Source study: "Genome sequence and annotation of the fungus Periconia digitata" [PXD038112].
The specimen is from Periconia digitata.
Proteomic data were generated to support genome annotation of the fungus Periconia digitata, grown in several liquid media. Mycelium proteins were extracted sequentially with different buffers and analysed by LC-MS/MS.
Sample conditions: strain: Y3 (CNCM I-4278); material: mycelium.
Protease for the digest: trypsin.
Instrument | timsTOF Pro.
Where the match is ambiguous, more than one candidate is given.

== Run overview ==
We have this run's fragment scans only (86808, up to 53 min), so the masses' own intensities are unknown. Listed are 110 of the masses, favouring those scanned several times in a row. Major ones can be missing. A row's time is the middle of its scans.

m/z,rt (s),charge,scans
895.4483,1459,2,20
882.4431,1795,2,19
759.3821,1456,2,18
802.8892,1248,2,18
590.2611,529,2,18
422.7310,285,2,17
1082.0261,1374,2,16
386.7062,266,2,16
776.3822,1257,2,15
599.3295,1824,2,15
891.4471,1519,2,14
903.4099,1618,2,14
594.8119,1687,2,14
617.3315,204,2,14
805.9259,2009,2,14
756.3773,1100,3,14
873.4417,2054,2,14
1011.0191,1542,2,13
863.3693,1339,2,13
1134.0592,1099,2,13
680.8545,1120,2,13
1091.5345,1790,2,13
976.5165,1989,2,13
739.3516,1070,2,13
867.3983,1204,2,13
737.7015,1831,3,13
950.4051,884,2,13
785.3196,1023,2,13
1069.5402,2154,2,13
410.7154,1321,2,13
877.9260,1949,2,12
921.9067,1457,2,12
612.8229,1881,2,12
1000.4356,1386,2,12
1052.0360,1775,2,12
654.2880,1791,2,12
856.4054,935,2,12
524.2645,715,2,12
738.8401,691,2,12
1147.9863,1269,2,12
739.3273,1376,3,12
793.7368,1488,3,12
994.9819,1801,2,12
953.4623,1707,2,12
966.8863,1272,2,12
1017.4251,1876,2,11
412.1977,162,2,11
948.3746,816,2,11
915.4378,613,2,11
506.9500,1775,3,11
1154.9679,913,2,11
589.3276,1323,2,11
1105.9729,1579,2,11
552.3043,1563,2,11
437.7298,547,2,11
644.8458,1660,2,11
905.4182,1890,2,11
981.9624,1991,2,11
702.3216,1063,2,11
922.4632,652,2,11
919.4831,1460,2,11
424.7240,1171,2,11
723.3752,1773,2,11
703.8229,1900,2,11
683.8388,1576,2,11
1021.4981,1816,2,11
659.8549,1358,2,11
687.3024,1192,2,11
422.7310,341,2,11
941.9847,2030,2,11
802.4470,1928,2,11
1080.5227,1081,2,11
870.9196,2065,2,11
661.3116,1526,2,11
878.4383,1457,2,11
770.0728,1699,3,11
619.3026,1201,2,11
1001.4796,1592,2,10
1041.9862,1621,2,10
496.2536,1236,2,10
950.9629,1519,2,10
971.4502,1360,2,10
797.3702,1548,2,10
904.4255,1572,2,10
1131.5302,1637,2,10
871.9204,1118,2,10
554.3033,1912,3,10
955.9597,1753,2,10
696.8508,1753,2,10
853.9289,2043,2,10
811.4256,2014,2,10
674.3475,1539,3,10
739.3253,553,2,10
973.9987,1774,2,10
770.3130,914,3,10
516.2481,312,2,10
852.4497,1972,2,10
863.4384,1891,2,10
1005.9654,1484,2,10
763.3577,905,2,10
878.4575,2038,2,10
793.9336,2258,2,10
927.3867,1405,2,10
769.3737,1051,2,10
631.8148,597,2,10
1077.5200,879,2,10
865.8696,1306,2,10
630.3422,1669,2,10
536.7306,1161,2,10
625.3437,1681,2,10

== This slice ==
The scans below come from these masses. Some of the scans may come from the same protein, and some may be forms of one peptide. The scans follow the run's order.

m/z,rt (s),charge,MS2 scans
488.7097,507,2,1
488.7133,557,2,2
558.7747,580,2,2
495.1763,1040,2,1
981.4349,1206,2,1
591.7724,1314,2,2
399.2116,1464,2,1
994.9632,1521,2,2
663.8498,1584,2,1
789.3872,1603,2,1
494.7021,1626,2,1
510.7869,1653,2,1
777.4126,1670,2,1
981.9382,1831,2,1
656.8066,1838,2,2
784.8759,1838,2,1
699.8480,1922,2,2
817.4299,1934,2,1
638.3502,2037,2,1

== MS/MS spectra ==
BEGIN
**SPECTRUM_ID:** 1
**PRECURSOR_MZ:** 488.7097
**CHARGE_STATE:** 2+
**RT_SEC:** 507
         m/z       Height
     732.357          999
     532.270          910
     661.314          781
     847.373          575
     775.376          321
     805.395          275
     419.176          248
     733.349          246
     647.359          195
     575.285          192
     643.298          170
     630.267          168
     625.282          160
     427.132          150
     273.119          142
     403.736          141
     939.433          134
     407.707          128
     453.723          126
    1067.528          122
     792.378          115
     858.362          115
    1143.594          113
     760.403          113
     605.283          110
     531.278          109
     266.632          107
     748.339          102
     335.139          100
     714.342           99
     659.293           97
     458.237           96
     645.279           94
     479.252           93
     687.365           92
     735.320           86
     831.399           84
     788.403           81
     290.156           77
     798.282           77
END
Candidates, best first: {"EDAELEDR": 0.99}
Explained peaks:
273.119: y2-NH3
532.270: y4
643.298: y5-H2O
661.314: y5
714.342: y6-H2O
732.357: y6
847.373: y7

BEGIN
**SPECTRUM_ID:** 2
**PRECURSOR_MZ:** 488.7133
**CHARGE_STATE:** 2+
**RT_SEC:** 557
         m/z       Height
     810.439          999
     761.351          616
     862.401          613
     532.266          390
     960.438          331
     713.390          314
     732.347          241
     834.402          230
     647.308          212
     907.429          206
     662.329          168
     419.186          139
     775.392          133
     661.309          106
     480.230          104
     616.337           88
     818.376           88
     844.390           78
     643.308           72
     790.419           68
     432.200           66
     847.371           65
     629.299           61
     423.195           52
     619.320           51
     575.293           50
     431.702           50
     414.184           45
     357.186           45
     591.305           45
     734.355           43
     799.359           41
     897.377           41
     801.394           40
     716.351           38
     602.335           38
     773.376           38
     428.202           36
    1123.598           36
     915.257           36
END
Same precursor as scan 1. Recurring here: scan 1's y4, y5, y6 and y7.
Candidates, best first: {"EDAELEDR": 0.99}
Explained peaks:
419.186: y3
532.266: y4
643.308: y5-H2O
661.309: y5
732.347: y6
847.371: y7

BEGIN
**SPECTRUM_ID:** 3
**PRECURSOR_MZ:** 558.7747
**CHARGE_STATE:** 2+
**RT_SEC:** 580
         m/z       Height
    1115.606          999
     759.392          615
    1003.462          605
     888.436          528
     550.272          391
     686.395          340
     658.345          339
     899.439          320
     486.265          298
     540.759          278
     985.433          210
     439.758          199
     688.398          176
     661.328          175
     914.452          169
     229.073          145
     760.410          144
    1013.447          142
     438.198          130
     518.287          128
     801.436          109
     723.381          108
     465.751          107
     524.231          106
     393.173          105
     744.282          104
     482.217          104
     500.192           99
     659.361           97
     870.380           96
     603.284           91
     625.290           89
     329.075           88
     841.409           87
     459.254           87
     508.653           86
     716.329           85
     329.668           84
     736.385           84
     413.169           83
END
Candidates, best first: {"IDETTAGNAPK": 0.99}
Explained peaks:
486.265: y5
550.272: parent-NH3(2+)
658.345: y7
759.392: y8
888.436: y9
1003.462: y10

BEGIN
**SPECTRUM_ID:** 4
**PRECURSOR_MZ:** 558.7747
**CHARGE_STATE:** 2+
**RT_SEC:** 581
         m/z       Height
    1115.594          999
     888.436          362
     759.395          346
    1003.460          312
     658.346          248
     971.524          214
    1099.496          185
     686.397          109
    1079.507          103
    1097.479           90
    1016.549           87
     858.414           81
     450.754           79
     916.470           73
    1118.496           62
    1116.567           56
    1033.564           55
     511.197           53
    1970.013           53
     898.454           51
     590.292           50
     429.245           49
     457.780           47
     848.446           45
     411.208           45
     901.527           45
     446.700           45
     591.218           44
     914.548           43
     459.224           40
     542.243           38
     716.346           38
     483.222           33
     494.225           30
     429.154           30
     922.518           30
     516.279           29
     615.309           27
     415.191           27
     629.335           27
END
The same precursor as scan 3 and at about the same time. Shared peaks include scan 3's y7, y8, y9 and y10.
Candidates, best first: {"IDETTAGNAPK": 0.99}
Explained peaks:
429.245: y4
542.243: b5-H2O
658.346: y7
759.395: y8
888.436: y9
1003.460: y10

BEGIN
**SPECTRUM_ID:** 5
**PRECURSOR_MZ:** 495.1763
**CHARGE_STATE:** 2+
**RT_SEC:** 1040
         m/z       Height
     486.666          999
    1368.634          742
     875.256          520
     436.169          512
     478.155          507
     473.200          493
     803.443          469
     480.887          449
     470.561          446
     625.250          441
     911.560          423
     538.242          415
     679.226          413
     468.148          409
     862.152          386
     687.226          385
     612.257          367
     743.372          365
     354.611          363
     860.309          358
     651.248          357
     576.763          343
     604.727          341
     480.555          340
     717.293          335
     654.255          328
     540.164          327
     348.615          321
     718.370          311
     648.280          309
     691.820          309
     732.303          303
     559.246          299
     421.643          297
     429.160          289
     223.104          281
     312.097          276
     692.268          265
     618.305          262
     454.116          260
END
Candidates, best first: no confident match

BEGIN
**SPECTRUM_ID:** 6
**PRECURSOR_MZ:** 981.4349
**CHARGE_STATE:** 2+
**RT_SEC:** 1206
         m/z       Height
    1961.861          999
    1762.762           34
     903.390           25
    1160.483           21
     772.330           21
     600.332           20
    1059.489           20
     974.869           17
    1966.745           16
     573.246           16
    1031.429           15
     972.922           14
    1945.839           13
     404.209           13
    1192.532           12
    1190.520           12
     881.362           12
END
Candidates, best first: {"SIGEGEAQMQESDPVAEGK": 0.90}
Explained peaks:
404.209: y4
573.246: b6
600.332: y6
772.330: b8
881.362: y17(2+)
903.390: b9
972.922: parent-NH3(2+)
1031.429: b10
1059.489: y10
1160.483: b11
1190.520: y11
1961.861: parent

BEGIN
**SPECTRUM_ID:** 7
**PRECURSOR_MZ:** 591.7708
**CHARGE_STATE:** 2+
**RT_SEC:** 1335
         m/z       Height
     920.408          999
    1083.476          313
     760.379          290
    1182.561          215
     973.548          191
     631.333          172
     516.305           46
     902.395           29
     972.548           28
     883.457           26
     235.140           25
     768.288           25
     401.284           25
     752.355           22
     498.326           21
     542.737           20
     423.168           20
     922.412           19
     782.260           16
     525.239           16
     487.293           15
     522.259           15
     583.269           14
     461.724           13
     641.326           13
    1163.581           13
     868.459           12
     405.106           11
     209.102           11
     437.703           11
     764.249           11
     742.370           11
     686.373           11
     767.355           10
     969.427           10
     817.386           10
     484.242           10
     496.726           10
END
Candidates, best first: {"VYC[Carbamidomethyl]EDDILR": 0.99}
Explained peaks:
235.140: a2
401.284: y3
405.106: internal C[Carbamidomethyl]ED
423.168: b3
516.305: y4
631.333: y5
742.370: y6-H2O
760.379: y6
764.249: b6-H2O
782.260: b6
902.395: y7-H2O
920.408: y7
1083.476: y8

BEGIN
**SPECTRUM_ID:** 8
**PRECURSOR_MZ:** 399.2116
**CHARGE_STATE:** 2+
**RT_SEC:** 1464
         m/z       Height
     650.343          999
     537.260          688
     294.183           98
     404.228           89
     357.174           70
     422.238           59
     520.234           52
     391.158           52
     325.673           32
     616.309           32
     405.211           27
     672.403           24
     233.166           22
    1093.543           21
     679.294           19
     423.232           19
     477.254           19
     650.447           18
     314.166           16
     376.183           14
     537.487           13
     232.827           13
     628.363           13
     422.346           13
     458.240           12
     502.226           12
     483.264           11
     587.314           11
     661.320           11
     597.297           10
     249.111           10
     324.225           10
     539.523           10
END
Candidates, best first: unassigned

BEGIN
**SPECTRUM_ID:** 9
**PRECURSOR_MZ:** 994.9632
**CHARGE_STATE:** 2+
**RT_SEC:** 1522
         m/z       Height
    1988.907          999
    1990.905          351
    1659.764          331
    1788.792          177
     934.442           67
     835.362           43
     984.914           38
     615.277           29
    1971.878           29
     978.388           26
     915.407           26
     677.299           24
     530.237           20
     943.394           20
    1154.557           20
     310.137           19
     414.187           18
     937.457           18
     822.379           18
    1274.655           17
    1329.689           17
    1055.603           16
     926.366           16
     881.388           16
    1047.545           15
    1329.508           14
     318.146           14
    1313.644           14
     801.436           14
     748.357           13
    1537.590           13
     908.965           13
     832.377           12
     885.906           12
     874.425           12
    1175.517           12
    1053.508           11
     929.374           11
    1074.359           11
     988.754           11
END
Candidates, best first: {"SIEPEPDSSIVSANSDDVK": 0.90}
Explained peaks:
677.299: y6
748.357: y7
885.906: y17-H2O(2+)
934.442: y9
1047.545: y10
1154.557: b11
1659.764: y16
1788.792: y17

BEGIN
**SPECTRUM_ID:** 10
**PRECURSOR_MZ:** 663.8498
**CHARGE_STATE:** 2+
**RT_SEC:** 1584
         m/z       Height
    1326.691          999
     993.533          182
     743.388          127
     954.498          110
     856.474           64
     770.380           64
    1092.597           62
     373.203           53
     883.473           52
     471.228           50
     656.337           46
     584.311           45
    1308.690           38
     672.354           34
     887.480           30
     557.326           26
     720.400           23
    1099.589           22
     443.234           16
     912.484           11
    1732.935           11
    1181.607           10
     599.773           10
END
Candidates, best first: {"SFVHIADLAPEK": 0.99}
Explained peaks:
373.203: y3
443.234: a4
471.228: b4
557.326: y5
584.311: b5
672.354: y6
743.388: y7
770.380: b7
856.474: y8
883.473: b8
954.498: b9
993.533: y9
1092.597: y10
1326.691: parent

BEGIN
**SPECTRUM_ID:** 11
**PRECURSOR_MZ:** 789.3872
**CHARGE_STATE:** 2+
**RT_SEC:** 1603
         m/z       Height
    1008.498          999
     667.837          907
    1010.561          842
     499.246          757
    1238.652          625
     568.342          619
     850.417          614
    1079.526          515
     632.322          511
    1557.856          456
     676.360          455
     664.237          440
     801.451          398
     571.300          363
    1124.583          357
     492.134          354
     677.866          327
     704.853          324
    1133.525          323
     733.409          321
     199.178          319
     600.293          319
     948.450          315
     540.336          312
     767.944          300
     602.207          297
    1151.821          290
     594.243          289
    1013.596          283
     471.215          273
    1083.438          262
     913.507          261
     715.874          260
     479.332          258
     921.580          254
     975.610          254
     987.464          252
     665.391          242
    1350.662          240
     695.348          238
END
Candidates, best first: {"VQEAAASAFANLEEK": 0.90}
Explained peaks:
499.246: b5
632.322: y5
850.417: y7
1008.498: y9
1079.526: y10
1133.525: y11-NH3
1350.662: y13

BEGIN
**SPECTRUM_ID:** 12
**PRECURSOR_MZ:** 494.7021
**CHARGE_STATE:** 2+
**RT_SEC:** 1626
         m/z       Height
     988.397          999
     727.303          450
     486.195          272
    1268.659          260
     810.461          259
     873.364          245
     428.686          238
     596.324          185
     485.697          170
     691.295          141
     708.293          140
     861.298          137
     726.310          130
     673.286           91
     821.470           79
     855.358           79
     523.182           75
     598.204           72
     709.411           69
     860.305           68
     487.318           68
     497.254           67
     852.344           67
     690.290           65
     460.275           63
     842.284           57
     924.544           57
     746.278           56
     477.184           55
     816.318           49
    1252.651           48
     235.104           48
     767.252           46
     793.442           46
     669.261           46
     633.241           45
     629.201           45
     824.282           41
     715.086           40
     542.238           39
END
Candidates, best first: none found

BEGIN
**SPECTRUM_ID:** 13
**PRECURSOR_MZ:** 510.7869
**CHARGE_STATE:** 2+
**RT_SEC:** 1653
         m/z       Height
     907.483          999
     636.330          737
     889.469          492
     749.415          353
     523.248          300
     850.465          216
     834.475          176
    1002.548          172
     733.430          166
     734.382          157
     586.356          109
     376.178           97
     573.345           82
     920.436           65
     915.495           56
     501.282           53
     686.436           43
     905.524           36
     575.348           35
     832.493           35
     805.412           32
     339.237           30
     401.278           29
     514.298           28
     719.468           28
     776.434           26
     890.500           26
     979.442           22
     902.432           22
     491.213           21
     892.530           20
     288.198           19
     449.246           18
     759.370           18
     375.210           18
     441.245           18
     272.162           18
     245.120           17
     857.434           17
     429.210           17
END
Candidates, best first: {"IGTILFNDK": 0.99}
Explained peaks:
272.162: b3
375.210: y6(2+)
376.178: y3
523.248: y4
636.330: y5
749.415: y6
850.465: y7
857.434: b8-NH3
889.469: y8-H2O
907.483: y8

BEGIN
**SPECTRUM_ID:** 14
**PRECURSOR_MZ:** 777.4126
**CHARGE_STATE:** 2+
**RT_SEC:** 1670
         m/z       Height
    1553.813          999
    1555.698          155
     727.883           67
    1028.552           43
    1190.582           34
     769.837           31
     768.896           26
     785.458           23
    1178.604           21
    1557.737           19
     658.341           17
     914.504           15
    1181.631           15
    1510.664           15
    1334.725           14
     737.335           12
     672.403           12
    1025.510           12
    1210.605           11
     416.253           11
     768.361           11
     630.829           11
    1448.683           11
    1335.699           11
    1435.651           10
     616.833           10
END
Candidates, best first: {"VPESLNENAAIALGR": 0.90}
Explained peaks:
727.883: y14(2+)
768.896: parent-NH3(2+)
785.458: y8
914.504: y9
1025.510: b10
1028.552: y10

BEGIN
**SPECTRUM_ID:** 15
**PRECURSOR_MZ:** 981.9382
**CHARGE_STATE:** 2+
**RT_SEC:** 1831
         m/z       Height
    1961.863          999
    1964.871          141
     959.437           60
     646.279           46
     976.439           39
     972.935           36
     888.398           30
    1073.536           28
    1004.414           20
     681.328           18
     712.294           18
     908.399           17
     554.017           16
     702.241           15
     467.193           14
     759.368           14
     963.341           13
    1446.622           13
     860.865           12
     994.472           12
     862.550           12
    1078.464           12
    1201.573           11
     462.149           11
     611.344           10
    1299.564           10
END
Candidates, best first: {"IEGMSDEEIAELGDDSPR": 0.90}
Explained peaks:
646.279: y6
759.368: y7
860.865: y16(2+)
888.398: y8
959.437: y9
972.935: parent-H2O(2+)
1004.414: b9
1201.573: y11
1299.564: b12-H2O

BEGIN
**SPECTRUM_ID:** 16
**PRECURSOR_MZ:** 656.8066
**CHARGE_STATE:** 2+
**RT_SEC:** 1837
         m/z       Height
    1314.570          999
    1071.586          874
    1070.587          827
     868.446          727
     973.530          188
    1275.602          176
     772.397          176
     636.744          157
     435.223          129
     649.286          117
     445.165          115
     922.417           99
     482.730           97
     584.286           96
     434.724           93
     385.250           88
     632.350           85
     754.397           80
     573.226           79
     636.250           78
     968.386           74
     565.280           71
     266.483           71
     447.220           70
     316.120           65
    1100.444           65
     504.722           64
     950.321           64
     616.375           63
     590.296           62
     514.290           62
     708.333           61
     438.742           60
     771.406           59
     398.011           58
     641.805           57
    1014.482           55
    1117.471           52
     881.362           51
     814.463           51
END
Candidates, best first: {"[Acetyl]-SWEPQEEPLR": 0.90}
Explained peaks:
385.250: y3
434.724: y7(2+)
445.165: b3
514.290: y4
868.446: y7

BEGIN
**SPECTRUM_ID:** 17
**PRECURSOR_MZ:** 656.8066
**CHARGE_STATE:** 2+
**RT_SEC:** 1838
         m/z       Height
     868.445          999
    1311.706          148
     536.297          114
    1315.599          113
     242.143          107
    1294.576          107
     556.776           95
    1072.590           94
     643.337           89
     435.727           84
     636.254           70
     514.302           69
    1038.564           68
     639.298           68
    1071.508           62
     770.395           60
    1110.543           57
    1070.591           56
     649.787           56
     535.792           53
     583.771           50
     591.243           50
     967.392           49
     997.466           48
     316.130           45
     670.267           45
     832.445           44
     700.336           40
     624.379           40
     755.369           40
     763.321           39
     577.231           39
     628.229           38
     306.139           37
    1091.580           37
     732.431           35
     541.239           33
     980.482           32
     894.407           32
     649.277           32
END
Candidates, best first: {"[Acetyl]-SWEPQEEPLR": 0.90}
Explained peaks:
316.130: b2
514.302: y4
541.239: internal WEPQ
583.771: y9-NH3(2+)
643.337: y5
868.445: y7
980.482: y8-NH3

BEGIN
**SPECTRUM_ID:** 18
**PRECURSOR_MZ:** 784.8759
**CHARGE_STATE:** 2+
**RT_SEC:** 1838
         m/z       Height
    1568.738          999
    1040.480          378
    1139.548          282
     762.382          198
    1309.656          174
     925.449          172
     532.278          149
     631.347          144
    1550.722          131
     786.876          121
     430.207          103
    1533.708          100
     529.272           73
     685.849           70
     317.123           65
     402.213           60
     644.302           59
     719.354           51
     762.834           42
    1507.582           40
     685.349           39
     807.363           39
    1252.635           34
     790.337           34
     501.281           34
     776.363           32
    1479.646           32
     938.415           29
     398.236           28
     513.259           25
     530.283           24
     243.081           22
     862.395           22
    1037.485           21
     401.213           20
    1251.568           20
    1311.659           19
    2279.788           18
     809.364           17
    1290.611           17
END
Candidates, best first: {"MQGLVDYMVTQQR": 0.99}
Explained peaks:
243.081: b2-NH3
317.123: b3
398.236: internal QGLV
402.213: a4
430.207: b4
501.281: a5
529.272: b5
532.278: y4
631.347: y5
644.302: b6
719.354: y12(2+)
762.382: y6
776.363: parent-NH3(2+)
790.337: b7-NH3
807.363: b7
925.449: y7
938.415: b8
1037.485: b9
1040.480: y8
1139.548: y9
1252.635: y10
1309.656: y11
1568.738: parent

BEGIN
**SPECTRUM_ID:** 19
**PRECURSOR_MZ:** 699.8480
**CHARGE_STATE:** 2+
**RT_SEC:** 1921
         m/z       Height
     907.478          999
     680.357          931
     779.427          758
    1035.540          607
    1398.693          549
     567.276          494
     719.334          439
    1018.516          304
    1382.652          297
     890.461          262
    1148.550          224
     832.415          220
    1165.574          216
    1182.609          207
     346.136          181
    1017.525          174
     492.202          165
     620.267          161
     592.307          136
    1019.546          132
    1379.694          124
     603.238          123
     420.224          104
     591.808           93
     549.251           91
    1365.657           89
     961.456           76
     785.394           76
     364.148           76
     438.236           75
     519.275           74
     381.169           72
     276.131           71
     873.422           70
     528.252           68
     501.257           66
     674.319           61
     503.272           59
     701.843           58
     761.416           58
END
Candidates, best first: {"DTFQQVIEQYK": 0.99}
Explained peaks:
276.131: internal FQ
346.136: b3-H2O
364.148: b3
420.224: y3-H2O
438.236: y3
492.202: b4
567.276: y4
591.808: y9(2+)
603.238: b5-NH3
620.267: b5
680.357: y5
719.334: b6
761.416: y6-H2O
779.427: y6
832.415: b7
890.461: y7-NH3
907.478: y7
961.456: b8
1017.525: y8-H2O
1018.516: y8-NH3
1035.540: y8
1165.574: y9-NH3
1182.609: y9

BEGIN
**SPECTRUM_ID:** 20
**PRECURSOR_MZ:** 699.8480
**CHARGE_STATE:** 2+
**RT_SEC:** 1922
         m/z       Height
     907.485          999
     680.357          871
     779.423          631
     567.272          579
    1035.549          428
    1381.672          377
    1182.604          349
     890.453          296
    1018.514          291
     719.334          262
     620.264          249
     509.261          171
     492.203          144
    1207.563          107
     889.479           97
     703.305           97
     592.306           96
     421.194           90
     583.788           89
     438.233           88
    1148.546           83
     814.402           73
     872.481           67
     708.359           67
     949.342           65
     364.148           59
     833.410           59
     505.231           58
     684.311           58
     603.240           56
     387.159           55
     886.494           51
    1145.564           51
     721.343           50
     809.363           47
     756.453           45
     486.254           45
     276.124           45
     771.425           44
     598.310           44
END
Same precursor as scan 19 and at about the same time. Shared peaks include scan 19's b6, y3, y4, y5, y6, y7, y8 and y9.
Candidates, best first: {"DTFQQVIEQYK": 0.99}
Explained peaks:
364.148: b3
438.233: y3
492.203: b4
509.261: y8-H2O(2+)
567.272: y4
603.240: b5-NH3
620.264: b5
680.357: y5
719.334: b6
779.423: y6
814.402: b7-H2O
889.479: y7-H2O
890.453: y7-NH3
907.485: y7
1018.514: y8-NH3
1035.549: y8
1182.604: y9

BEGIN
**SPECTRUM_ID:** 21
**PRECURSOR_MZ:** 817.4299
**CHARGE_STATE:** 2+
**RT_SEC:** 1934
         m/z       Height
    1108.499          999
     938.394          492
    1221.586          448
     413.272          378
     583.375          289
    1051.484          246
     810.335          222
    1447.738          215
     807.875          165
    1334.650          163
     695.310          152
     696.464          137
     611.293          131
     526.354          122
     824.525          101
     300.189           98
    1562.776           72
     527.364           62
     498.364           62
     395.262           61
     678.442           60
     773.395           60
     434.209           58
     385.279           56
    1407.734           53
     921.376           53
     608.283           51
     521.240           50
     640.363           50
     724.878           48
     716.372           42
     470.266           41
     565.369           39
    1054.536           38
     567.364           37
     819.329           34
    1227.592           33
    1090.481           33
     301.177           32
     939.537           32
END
Candidates, best first: {"SVIILGLQDSSSQMR": 0.99}
Explained peaks:
300.189: b3
385.279: a4
395.262: b4-H2O
413.272: b4
434.209: y3
498.364: a5
521.240: y4
526.354: b5
565.369: b6-H2O
583.375: b6
608.283: y5
611.293: y11(2+)
678.442: b7-H2O
695.310: y6
696.464: b7
810.335: y7
824.525: b8
921.376: y8-NH3
938.394: y8
939.537: b9
1051.484: y9
1090.481: y10-H2O
1108.499: y10
1221.586: y11
1334.650: y12
1447.738: y13

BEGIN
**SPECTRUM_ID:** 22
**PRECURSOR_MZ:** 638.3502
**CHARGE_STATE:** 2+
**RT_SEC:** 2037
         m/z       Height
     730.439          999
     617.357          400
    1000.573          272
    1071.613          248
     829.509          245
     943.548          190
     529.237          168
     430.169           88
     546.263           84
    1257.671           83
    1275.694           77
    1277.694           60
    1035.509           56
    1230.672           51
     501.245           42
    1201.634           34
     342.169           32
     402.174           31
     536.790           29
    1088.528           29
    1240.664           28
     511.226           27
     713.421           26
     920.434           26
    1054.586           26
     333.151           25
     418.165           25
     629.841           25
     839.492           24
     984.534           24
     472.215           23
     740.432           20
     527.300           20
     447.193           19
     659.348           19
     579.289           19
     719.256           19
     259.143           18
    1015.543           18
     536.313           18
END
Candidates, best first: {"GFAGNVITEIVR": 0.99}
Explained peaks:
333.151: b4
430.169: b5-NH3
447.193: b5
527.300: y10-H2O(2+)
529.237: b6-NH3
536.313: y10(2+)
546.263: b6
617.357: y5
629.841: parent-NH3(2+)
659.348: b7
713.421: y6-NH3
730.439: y6
829.509: y7
943.548: y8
1000.573: y9
1054.586: y10-NH3
1071.613: y10
1201.634: y11-NH3
1275.694: parent

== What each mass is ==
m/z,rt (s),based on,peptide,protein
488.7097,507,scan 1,EDAELEDR,Importin N-terminal domain-containing protein (A0A9W4XLG8)
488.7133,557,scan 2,EDAELEDR,Importin N-terminal domain-containing protein (A0A9W4XLG8)
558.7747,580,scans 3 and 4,IDETTAGNAPK,Major facilitator superfamily (MFS) profile domain-containing protein (A0A9W4XPL9)
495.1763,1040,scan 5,unlabelled,-
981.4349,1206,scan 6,SIGEGEAQMQESDPVAEGK,Major facilitator superfamily (MFS) profile domain-containing protein (A0A9W4XPL9)
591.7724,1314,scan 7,VYC[Carbamidomethyl]EDDILR,Importin N-terminal domain-containing protein (A0A9W4XLG8)
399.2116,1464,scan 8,unlabelled,-
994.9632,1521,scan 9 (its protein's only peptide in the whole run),SIEPEPDSSIVSANSDDVK,AB hydrolase-1 domain-containing protein (A0A9W4UIW7) (rests on one peptide)
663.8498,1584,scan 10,SFVHIADLAPEK,Importin N-terminal domain-containing protein (A0A9W4XLG8)
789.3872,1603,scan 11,VQEAAASAFANLEEK,Importin N-terminal domain-containing protein (A0A9W4XLG8)
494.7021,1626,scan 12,unlabelled,-
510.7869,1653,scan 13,IGTILFNDK,Importin N-terminal domain-containing protein (A0A9W4XLG8)
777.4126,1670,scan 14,VPESLNENAAIALGR,Importin N-terminal domain-containing protein (A0A9W4XLG8)
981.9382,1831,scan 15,IEGMSDEEIAELGDDSPR,Major facilitator superfamily (MFS) profile domain-containing protein (A0A9W4XPL9)
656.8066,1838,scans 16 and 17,[Acetyl]-SWEPQEEPLR,Importin N-terminal domain-containing protein (A0A9W4XLG8)
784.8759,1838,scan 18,MQGLVDYMVTQQR,Importin N-terminal domain-containing protein (A0A9W4XLG8)
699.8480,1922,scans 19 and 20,DTFQQVIEQYK,Importin N-terminal domain-containing protein (A0A9W4XLG8)
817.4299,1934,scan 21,SVIILGLQDSSSQMR,Importin N-terminal domain-containing protein (A0A9W4XLG8)
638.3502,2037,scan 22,GFAGNVITEIVR,Importin N-terminal domain-containing protein (A0A9W4XLG8)

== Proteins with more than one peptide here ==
- Scans 1, 2, 7, 10, 11, 13, 14, 16, 17, 18, 19, 20, 21 and 22: 11 peptides of Importin N-terminal domain-containing protein (PDIGIT_LOCUS9445, A0A9W4XLG8). These scans cover residues 2-11, 101-127, 251-262, 267-279, 323-331, 337-344, 532-546, 800-823 and 905-915 of its 940 residues.
- Scans 3, 4, 6 and 15: 3 peptides of Major facilitator superfamily (MFS) profile domain-containing protein (PDIGIT_LOCUS12156, A0A9W4XPL9). These scans cover residues 8-37 and 471-488 of its 493 residues.